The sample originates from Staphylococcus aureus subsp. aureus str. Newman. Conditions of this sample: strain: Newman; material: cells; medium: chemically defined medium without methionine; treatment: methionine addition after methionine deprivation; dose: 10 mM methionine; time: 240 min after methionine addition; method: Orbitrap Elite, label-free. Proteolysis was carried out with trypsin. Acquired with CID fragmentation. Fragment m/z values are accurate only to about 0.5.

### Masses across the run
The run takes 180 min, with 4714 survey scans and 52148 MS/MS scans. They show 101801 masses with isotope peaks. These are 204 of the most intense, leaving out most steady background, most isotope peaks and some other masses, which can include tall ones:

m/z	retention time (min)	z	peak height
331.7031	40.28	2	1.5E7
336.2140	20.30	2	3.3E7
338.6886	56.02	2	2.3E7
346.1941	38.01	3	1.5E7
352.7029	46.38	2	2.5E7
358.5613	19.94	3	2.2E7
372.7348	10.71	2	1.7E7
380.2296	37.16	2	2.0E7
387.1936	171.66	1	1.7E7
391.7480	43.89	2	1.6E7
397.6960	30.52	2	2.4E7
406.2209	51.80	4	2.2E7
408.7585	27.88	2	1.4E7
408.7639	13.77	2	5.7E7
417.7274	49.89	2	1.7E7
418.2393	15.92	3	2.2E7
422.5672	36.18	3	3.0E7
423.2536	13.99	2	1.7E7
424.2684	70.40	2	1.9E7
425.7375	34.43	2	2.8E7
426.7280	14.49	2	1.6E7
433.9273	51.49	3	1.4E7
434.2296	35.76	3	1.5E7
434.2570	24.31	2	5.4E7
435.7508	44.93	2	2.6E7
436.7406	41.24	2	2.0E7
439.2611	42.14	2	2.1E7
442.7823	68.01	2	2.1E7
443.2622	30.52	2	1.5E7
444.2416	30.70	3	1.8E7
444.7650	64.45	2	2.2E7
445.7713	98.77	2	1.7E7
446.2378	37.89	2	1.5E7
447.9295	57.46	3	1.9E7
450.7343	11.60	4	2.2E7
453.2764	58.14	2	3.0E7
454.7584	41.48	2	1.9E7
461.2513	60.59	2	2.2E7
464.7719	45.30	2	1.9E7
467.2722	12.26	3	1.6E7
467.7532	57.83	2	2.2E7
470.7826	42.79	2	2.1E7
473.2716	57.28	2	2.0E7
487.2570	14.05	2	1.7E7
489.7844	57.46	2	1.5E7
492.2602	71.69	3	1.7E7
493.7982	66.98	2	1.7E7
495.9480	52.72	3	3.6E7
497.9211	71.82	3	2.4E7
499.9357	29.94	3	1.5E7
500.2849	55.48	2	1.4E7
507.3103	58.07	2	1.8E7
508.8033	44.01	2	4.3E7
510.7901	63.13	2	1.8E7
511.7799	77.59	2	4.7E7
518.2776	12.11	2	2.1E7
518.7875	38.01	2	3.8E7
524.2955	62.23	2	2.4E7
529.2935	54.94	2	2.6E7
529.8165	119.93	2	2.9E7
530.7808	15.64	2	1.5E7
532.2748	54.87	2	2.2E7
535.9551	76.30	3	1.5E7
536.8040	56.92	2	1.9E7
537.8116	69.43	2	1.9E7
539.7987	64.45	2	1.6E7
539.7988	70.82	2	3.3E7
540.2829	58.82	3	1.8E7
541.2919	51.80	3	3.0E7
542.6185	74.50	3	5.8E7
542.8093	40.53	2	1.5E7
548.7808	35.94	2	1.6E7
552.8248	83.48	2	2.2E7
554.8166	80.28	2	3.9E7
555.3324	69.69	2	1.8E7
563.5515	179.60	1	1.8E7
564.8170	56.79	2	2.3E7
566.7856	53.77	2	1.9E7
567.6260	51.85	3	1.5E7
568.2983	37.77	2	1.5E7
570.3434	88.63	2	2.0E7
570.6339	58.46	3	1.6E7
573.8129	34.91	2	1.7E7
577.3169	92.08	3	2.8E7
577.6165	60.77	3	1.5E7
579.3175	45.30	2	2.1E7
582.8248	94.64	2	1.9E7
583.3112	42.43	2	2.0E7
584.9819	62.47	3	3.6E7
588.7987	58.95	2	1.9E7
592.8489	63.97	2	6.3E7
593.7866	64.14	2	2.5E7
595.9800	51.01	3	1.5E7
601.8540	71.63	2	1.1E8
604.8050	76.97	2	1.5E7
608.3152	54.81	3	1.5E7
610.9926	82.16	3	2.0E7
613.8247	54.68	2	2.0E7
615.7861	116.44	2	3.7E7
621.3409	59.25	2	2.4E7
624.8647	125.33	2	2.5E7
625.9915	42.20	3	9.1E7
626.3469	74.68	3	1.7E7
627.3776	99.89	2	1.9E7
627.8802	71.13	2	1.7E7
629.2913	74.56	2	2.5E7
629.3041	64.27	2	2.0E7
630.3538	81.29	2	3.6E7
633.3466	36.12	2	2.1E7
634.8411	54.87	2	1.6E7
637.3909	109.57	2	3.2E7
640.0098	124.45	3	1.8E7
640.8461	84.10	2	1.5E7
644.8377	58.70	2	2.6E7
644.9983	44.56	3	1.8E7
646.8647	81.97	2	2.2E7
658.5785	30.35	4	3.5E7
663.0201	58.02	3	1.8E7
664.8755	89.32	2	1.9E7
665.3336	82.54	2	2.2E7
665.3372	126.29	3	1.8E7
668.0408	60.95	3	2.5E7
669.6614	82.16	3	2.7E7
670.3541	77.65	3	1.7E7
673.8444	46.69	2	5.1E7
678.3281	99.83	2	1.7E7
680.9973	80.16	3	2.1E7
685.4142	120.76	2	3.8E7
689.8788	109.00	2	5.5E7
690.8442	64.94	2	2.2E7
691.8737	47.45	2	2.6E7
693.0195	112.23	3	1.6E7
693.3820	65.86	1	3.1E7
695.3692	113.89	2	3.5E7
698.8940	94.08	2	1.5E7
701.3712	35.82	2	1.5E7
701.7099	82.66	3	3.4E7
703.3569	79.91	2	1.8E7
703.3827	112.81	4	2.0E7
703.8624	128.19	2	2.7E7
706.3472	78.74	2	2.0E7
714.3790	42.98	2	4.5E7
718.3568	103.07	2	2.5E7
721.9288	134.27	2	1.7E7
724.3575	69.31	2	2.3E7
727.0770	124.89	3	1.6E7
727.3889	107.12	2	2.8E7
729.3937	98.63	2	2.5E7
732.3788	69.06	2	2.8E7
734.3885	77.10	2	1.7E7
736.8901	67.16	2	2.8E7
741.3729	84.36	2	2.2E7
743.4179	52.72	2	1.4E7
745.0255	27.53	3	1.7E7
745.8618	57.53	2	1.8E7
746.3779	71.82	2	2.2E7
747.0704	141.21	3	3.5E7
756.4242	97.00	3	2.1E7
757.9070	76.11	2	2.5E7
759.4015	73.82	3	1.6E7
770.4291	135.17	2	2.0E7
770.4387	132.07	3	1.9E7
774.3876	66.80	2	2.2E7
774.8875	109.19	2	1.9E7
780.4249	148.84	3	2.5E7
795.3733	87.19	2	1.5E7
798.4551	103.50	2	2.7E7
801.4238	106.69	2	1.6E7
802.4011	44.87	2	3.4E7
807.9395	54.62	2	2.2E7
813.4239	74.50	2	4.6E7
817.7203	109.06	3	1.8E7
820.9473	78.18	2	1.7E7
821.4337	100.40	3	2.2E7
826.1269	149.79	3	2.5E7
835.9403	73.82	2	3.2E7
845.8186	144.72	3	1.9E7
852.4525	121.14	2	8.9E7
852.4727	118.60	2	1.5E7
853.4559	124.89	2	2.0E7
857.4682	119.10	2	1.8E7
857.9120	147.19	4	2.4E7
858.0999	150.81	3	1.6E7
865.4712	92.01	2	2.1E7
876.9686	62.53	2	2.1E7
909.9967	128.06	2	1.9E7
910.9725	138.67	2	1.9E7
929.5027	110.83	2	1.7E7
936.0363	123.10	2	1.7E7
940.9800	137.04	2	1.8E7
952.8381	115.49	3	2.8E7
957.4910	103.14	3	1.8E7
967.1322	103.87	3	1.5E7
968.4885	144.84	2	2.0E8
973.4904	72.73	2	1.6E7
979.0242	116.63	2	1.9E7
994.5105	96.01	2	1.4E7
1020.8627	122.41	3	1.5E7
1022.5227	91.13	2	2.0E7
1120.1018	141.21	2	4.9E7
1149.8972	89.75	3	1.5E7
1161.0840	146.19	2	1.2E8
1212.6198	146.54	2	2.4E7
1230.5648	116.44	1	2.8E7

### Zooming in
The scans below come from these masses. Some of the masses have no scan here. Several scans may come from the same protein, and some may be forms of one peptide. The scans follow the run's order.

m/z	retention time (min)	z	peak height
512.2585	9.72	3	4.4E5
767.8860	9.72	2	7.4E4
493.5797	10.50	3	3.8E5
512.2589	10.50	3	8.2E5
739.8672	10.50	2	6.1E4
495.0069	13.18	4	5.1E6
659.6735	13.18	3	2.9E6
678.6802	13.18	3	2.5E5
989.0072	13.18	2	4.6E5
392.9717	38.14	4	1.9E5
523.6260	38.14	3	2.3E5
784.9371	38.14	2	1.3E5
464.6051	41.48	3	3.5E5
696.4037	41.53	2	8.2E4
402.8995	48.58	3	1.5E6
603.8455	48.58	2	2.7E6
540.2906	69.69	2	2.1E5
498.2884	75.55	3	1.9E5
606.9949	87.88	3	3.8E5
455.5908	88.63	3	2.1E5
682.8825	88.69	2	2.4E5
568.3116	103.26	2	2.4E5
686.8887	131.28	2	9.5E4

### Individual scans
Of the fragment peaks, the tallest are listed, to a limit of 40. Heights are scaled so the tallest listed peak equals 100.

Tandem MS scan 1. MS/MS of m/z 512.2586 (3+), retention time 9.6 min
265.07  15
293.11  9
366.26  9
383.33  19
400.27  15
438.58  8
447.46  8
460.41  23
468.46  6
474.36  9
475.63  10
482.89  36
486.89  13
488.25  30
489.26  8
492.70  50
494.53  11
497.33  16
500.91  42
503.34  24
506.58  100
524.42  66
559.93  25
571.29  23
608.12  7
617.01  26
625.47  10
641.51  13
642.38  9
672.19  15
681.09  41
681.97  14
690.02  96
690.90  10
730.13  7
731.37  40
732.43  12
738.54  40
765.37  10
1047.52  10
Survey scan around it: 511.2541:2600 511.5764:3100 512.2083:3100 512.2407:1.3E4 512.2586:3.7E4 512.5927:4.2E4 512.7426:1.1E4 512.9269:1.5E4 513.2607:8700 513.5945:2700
Peptide: RPYAPGQH[Carbamidomethyl]GPNQR
Confidence: 70%
Also possible: anything else (30%)
Peak identities:
571.29	y5
765.37	y6
383.33	y6++
447.46	y7++
475.63	y8++
1047.52	y9
524.42	y9++
641.51	y11++
690.02	y12++
488.25	b4
482.89	b8++
617.01	b11++
681.09	b12++
497.33	y4-NH3
400.27	b3-NH3 or y3-NH3
460.41	y12+++ or a4
559.93	y10++ or b10++
506.58	p-H2O+++
489.26	b4 iso1

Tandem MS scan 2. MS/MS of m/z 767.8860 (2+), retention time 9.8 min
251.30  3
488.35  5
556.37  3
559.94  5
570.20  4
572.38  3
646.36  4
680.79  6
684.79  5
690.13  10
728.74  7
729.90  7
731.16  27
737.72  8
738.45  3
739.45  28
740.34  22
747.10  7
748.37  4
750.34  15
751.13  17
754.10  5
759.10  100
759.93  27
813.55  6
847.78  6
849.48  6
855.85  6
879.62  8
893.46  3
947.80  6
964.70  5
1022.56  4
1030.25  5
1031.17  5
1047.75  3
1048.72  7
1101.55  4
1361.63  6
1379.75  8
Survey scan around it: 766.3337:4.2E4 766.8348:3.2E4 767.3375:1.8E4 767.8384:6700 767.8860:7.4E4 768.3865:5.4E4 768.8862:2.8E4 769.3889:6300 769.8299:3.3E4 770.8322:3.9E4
Peptide: RPYAPGQH[Carbamidomethyl]GPNQR
Confidence: 70%
Also possible: anything else (30%)
Peak identities:
893.46	y7
690.13	y12++
488.35	b4
964.70	b8
748.37	y6-NH3
1361.63	y12-NH3
759.10	p-H2O++

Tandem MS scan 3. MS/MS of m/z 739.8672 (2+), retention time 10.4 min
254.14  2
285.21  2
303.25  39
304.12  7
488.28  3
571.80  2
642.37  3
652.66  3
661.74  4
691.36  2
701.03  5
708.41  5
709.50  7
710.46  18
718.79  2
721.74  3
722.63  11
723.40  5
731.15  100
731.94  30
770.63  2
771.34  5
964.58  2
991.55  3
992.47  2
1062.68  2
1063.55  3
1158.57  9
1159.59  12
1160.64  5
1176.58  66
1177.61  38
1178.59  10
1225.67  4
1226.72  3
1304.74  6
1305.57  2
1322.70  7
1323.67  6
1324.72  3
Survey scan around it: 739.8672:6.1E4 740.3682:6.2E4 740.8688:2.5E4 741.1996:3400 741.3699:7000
Peptide: RPYAPGQHGPN[Deamidated]QR
Confidence: 99%
Peak identities:
303.25	y2
709.50	y6
991.55	y9
1062.68	y10
1225.67	y11
1322.70	y12
254.14	b2
488.28	b4
642.37	b6
770.63	b7
964.58	b9
1176.58	b11
1304.74	b12
285.21	y2-H2O
691.36	y6-H2O
1158.57	b11-H2O
1159.59	b11-NH3
731.15	p-H2O++
992.47	y9 iso1
1160.64	b11-NH3 iso1
1177.61	b11 iso1
1226.72	y11 iso1
1323.67	y12 iso1

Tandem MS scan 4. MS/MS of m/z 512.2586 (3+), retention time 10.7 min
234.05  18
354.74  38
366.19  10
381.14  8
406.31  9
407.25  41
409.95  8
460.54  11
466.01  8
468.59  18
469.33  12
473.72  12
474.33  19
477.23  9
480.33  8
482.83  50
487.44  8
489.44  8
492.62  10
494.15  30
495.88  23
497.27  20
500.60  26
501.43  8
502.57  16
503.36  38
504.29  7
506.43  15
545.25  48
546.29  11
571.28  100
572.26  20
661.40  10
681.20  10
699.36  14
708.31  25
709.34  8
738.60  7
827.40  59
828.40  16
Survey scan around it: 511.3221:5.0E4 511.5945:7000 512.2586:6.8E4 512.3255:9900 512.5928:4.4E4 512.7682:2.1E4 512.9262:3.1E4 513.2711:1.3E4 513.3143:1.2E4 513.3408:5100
Peptide: [Carbamidomethyl]-RPYAPGQHGPNQR
Confidence: 75%
Also possible: anything else (25%)
Peak identities:
571.28	y5
708.31	y6
354.74	y6++
495.88	y9++
661.40	y12++
545.25	b4
699.36	b6
827.40	b7
482.83	b8++
497.27	y4-NH3
473.72	b8-H2O++
506.43	p-H2O+++
546.29	b4 iso1
572.26	y5 iso1
709.34	y6 iso1
828.40	b7 iso1

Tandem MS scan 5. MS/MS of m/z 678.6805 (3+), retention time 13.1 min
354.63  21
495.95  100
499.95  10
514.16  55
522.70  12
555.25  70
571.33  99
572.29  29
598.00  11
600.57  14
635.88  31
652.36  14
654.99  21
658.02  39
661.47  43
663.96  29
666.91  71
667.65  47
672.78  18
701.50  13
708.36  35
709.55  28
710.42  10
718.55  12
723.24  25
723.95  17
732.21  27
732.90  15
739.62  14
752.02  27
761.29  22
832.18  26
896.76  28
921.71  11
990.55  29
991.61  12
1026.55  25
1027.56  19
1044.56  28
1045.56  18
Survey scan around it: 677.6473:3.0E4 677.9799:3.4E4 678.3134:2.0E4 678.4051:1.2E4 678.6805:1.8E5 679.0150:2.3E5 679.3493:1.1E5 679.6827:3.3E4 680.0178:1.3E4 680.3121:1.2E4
Peptide: ELEK[Carbamidomethyl]RPYAPGQHGPNQR
Confidence: 60%
Also possible: [Carbamidomethyl]-ELEKRPYAPGQHGPNQR (5%); ELE[Carbamidomethyl]KRPYAPGQHGPNQR (5%); anything else (30%)
Peak identities, taking the likeliest candidate:
514.16	y4
571.33	y5
708.36	y6
990.55	y9
495.95	y9++
661.47	y12++
739.62	y13++
832.18	y14++
555.25	y14+++
896.76	y15++
598.00	y15+++
635.88	y16+++
1044.56	b8
663.96	b11++
1026.55	b8-H2O
654.99	b11-H2O++
752.02	b13-H2O++
921.71	b16-H2O++
354.63	y10+++ or y6++
672.78	p-H2O+++
572.29	y5 iso1
991.61	y9 iso1
1027.56	b8-H2O iso1
1045.56	b8 iso1

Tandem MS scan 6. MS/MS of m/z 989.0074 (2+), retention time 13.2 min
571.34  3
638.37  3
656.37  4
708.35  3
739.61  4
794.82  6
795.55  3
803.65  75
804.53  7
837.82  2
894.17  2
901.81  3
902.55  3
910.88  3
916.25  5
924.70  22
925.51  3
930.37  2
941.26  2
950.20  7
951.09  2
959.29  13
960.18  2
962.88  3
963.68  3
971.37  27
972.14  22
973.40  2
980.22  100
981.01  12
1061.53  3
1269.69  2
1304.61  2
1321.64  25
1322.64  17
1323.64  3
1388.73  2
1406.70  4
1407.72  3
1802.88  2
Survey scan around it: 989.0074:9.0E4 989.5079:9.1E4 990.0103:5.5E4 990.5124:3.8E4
Peptide: ELEKRPYAPGQHGPNQR
Confidence: 99%
Peak identities:
571.34	y5
708.35	y6
1061.53	y10
1321.64	y12
739.61	y13++
803.65	y14++
924.70	y16++
656.37	b5
1269.69	b11
1406.70	b12
1802.88	b16
973.40	y9-NH3
1304.61	y12-NH3
638.37	b5-H2O
1388.73	b12-H2O
980.22	p-H2O++
1322.64	y12 iso1
1407.72	b12 iso1

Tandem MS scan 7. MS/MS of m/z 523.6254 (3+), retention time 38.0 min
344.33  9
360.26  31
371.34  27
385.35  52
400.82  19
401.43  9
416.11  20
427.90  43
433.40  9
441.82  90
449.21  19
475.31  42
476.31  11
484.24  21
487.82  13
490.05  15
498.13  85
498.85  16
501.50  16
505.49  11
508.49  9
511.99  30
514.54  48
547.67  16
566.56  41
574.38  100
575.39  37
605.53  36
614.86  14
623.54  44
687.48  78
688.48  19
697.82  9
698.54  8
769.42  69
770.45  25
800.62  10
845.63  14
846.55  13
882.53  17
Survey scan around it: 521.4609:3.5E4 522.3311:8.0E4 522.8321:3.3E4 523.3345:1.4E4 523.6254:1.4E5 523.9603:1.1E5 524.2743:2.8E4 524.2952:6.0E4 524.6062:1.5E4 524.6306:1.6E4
Peptide: [Gln->pyro-Glu]-QLVNHGHILVDGKR
Confidence: 99%
Peak identities:
360.26	y3
475.31	y4
574.38	y5
687.48	y6
344.33	y6++
800.62	y7
400.82	y7++
566.56	y10++
623.54	y11++
416.11	y11+++
449.21	y12+++
769.42	b7
385.35	b7++
882.53	b8
441.82	b8++
605.53	b11++
697.82	b13++
498.13	y9++ or b9++
476.31	y4 iso1
688.48	y6 iso1
770.45	b7 iso1

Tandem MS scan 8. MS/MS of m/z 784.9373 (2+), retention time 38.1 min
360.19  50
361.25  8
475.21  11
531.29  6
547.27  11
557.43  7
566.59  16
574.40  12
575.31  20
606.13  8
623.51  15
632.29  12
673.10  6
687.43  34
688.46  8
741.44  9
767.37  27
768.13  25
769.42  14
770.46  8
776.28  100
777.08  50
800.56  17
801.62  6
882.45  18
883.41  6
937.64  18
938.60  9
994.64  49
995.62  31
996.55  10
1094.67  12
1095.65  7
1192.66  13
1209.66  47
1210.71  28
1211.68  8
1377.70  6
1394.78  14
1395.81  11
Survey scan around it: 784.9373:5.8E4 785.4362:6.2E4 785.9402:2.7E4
Same neutral mass as scan 7, in a different charge state and at about the same time. Recurring here: scan 7's b8, y3, y4, y5, y6, y7, y10++ and y11++.
Peptide: [Gln->pyro-Glu]-QLVNHGHILVDGKR
Confidence: 99%
Peak identities:
360.19	y3
475.21	y4
574.40	y5
687.43	y6
800.56	y7
937.64	y8
994.64	y9
566.59	y10++
623.51	y11++
673.10	y12++
575.31	b5
632.29	b6
769.42	b7
882.45	b8
1094.67	b10
1209.66	b11
1394.78	b13
1192.66	b11-NH3
1377.70	b13-NH3
547.27	a5
741.44	a7
776.28	p-H2O++
361.25	y3 iso1
688.46	y6 iso1
770.46	b7 iso1
801.62	y7 iso1
883.41	b8 iso1
938.60	y8 iso1
1095.65	b10 iso1
1210.71	b11 iso1
1395.81	b13 iso1

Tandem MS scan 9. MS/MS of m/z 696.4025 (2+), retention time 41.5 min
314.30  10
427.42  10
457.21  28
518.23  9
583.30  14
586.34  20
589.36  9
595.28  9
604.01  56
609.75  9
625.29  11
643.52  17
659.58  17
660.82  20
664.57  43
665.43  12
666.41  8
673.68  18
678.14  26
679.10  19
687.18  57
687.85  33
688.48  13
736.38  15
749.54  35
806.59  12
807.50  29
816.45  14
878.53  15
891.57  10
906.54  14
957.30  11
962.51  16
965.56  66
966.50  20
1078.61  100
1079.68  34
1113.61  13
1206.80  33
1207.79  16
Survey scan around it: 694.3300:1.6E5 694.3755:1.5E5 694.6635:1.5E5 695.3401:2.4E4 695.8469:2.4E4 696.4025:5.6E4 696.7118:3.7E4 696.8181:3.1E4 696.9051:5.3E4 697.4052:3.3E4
Peptide: [Carbamidomethyl]-KKLSEYGLQLR
Confidence: 50%
Also possible: K[Carbamidomethyl]KLSEYGLQLR (40%)
Peak identities, taking the likeliest candidate:
586.34	y5
749.54	y6
878.53	y7
965.56	y8
1078.61	y9
1206.80	y10
604.01	y10++
314.30	b2
427.42	b3
643.52	b5
806.59	b6
625.29	b5-H2O
687.18	p-H2O++
966.50	y8 iso1
1079.68	y9 iso1
1207.79	y10 iso1

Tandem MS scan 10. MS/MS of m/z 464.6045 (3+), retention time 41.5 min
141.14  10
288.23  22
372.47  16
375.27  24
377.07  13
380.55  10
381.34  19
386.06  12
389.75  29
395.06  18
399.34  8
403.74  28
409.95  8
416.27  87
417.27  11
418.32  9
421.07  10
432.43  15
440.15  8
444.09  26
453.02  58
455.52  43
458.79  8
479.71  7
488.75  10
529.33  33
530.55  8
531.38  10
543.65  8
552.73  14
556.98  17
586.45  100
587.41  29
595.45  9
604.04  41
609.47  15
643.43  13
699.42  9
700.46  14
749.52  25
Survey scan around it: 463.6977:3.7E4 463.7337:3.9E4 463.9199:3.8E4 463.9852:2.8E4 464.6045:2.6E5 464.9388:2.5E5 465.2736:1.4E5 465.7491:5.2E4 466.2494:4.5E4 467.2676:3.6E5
Peptide: [Carbamidomethyl]-KKLSEYGLQLR
Confidence: 60%
Also possible: K[Carbamidomethyl]KLSEYGLQLR (20%); anything else (20%)
Peak identities, taking the likeliest candidate:
288.23	y2
416.27	y3
529.33	y4
586.45	y5
749.52	y6
375.27	y6++
440.15	y7++
604.04	y10++
643.43	b5
403.74	b6++
432.43	b7++
488.75	b8++
552.73	b9++
609.47	b10++
479.71	b8-H2O++
399.34	a3
458.79	p-H2O+++
417.27	y3 iso1
587.41	y5 iso1

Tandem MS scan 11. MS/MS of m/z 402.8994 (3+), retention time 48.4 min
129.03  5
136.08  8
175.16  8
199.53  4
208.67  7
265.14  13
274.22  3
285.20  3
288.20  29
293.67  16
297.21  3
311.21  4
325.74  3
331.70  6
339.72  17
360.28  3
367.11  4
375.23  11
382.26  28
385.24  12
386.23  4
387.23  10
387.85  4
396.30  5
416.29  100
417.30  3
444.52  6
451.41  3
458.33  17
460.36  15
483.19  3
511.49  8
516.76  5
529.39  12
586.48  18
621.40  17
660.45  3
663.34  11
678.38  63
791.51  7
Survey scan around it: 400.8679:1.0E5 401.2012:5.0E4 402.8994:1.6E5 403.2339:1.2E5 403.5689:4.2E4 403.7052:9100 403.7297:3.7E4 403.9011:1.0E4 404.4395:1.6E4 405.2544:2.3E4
Peptide: KLSEYGLQLR
Confidence: 99%
Peak identities:
175.16	y1
288.20	y2
416.29	y3
208.67	y3++
529.39	y4
265.14	y4++
586.48	y5
293.67	y5++
375.23	y6++
458.33	b4
621.40	b5
678.38	b6
339.72	b6++
791.51	b7
396.30	b7++
460.36	b8++
516.76	b9++
660.45	b6-H2O
387.23	b7-H2O++
451.41	b8-H2O++
136.08	immonium Y
417.30	y3 iso1

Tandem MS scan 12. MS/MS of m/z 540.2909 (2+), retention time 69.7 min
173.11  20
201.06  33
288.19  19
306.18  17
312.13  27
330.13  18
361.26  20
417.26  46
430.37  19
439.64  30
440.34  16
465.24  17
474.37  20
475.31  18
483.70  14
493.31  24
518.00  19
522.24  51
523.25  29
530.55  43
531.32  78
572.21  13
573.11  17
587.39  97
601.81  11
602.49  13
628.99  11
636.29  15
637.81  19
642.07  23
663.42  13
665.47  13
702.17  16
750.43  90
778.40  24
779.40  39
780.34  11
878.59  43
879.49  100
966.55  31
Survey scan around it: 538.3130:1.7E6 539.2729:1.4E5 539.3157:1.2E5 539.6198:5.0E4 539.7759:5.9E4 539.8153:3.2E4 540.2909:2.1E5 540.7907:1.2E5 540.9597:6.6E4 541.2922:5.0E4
Peptide: LSEYGLQ[Deamidated]LR
Confidence: 99%
Peak identities:
288.19	y2
417.26	y3
587.39	y5
750.43	y6
879.49	y7
440.34	y7++
966.55	y8
483.70	y8++
201.06	b2
330.13	b3
493.31	b4
663.42	b6
312.13	b3-H2O
173.11	a2
465.24	a4
531.32	p-H2O++

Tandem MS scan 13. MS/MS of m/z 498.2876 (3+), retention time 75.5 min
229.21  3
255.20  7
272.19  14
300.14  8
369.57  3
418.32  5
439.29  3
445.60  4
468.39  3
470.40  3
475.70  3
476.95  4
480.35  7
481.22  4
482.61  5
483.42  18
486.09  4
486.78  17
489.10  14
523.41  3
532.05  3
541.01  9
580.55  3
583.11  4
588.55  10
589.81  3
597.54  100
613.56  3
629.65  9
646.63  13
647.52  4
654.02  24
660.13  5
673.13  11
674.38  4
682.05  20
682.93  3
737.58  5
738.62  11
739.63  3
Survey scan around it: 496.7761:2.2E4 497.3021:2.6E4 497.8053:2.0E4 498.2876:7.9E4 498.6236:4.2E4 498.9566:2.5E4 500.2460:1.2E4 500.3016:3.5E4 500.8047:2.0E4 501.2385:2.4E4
Peptide: WIIDTVNKFTKK
Confidence: 99%
Peak identities:
523.41	y4
483.42	y8++
541.01	y9++
597.54	y10++
654.02	y11++
300.14	b2
588.55	y10-H2O++
272.19	a2

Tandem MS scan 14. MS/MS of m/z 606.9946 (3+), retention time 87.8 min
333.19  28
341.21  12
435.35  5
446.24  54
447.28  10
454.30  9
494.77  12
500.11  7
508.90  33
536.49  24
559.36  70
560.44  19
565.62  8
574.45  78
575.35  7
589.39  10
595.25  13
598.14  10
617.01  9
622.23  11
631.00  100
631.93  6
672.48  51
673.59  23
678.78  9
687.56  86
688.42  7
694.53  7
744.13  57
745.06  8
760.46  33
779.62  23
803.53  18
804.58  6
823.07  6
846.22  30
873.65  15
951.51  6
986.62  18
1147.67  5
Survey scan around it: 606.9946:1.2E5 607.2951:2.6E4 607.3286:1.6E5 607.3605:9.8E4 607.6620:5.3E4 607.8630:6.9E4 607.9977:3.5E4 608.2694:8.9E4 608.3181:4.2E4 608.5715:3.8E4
Peptide: KFGVHGENFMILLASR
Confidence: 99%
Peak identities:
446.24	y4
559.36	y5
672.48	y6
803.53	y7
694.53	y12++
846.22	y15++
435.35	b8++
508.90	b9++
1147.67	b10
574.45	b10++
631.00	b11++
687.56	b12++
779.62	b14++
823.07	b15++
617.01	y11-H2O++
333.19	y3 or b3
744.13	y13++ or b13++
447.28	y4 iso1
560.44	y5 iso1
673.59	y6 iso1
804.58	y7 iso1

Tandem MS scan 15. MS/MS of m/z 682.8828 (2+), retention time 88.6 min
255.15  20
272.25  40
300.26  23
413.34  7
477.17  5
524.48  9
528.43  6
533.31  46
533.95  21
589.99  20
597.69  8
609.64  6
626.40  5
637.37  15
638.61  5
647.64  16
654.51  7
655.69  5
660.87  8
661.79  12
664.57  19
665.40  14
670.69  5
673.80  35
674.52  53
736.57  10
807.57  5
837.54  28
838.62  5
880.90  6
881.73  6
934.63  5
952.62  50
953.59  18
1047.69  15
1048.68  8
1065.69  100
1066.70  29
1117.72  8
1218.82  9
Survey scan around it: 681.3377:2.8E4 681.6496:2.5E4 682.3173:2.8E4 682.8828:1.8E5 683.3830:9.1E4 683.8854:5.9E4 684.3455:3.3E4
Relative to scan 13, this peptide measures about 128.09 Da lighter. Shared peaks include scan 13's b2. Shifted by that mass, divided by the ion's charge: that scan's y10++ to 533.31 (y9++ here), y11++ to 589.99 (y10++ here).
Peptide: WIIDTVNKFTK
Confidence: 99%
Peak identities:
637.37	y5
736.57	y6
837.54	y7
952.62	y8
1065.69	y9
533.31	y9++
589.99	y10++
300.26	b2
413.34	b3
528.43	b4
1117.72	b9
1218.82	b10
934.63	y8-H2O
1047.69	y9-H2O
524.48	y9-H2O++
272.25	a2
673.80	p-H2O++
838.62	y7 iso1
1066.70	y9 iso1

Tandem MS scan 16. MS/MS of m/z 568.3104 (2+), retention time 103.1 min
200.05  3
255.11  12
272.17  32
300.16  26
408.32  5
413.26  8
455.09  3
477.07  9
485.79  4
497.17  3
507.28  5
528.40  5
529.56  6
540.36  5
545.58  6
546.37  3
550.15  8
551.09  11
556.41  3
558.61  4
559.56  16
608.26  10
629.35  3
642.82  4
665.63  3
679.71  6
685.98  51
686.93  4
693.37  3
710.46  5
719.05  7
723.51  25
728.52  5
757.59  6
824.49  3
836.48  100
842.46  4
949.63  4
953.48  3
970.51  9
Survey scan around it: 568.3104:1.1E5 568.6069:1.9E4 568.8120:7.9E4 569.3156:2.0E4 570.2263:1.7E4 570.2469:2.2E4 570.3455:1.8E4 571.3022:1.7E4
Compared with scan 15, this peptide measures about 229.14 Da lighter. Recurring here: scan 15's b2, b3 and b4. Shifted by that mass: scan 15's y5 to 408.32 (y3 here), y6 to 507.28 (y4 here), y7 to 608.26 (y5 here), y8 to 723.51 (y6 here), y9 to 836.48 (y7 here).
Peptide: WIIDTVNKF
Confidence: 99%
Peak identities:
408.32	y3
507.28	y4
608.26	y5
723.51	y6
836.48	y7
949.63	y8
300.16	b2
413.26	b3
528.40	b4
629.35	b5
728.52	b6
842.46	b7
970.51	b8
710.46	b6-H2O
824.49	b7-H2O
953.48	b8-NH3
272.17	a2
559.56	p-H2O++

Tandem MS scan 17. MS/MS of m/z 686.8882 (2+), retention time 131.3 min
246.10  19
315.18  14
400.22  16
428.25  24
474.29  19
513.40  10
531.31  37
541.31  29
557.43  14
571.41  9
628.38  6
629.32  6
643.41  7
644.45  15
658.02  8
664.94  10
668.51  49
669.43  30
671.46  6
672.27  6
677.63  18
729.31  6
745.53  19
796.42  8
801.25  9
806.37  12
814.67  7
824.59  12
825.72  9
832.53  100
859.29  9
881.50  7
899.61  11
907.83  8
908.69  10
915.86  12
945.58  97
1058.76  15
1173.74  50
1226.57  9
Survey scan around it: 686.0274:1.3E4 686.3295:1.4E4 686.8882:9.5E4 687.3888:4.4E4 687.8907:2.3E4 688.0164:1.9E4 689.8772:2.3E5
Peptide: AQDIISTIGDLVK
Confidence: 99%
Peak identities:
246.10	y2
474.29	y4
531.31	y5
644.45	y6
745.53	y7
832.53	y8
945.58	y9
1058.76	y10
1173.74	y11
315.18	b3
428.25	b4
541.31	b5
628.38	b6
729.31	b7
899.61	b9
1226.57	b12
881.50	b9-H2O
400.22	a4
513.40	a5 or y5-H2O

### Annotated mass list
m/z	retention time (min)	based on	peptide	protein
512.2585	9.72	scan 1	RPYAPGQH[Carbamidomethyl]GPNQR (uncertain)	rpsD, if the peptide is right
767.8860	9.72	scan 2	RPYAPGQH[Carbamidomethyl]GPNQR (uncertain)	rpsD, if the peptide is right
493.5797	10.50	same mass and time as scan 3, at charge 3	RPYAPGQHGPN[Deamidated]QR	rpsD
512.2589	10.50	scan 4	[Carbamidomethyl]-RPYAPGQHGPNQR (uncertain)	rpsD, if the peptide is right
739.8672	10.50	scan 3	RPYAPGQHGPN[Deamidated]QR	rpsD
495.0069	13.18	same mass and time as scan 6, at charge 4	ELEKRPYAPGQHGPNQR	rpsD
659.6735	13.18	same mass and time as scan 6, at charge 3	ELEKRPYAPGQHGPNQR	rpsD
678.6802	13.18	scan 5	ELEK[Carbamidomethyl]RPYAPGQHGPNQR (uncertain)	rpsD, if the peptide is right
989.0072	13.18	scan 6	ELEKRPYAPGQHGPNQR	rpsD
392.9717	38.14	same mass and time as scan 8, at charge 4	[Gln->pyro-Glu]-QLVNHGHILVDGKR	rpsD
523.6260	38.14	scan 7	[Gln->pyro-Glu]-QLVNHGHILVDGKR	rpsD
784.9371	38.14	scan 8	[Gln->pyro-Glu]-QLVNHGHILVDGKR	rpsD
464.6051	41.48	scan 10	[Carbamidomethyl]-KKLSEYGLQLR (site uncertain)	rpsD
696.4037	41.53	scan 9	[Carbamidomethyl]-KKLSEYGLQLR (site uncertain)	rpsD
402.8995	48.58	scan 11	KLSEYGLQLR	rpsD
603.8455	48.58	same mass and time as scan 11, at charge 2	KLSEYGLQLR	rpsD
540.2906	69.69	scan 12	LSEYGLQ[Deamidated]LR	rpsD
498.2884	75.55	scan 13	WIIDTVNKFTKK	hld
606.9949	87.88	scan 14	KFGVHGENFMILLASR	rpsD
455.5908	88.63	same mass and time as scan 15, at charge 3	WIIDTVNKFTK	hld
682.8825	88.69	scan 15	WIIDTVNKFTK	hld
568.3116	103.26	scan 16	WIIDTVNKF	hld
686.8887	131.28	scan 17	AQDIISTIGDLVK	hld

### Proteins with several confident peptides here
- Scans 3, 6, 7, 8, 9, 10, 11, 12 and 14: 7 peptides of Small ribosomal subunit protein uS4 (rpsD, A6QHQ3). These scans cover residues 25-52, 78-93 and 112-125 of its 200 residues. Scans 1, 2, 4 and 5 may belong here too.
- Scans 13, 15, 16 and 17: 4 peptides of Delta-hemolysin (hld, P0C1V1). These scans cover residues 2-26 of its 26 residues.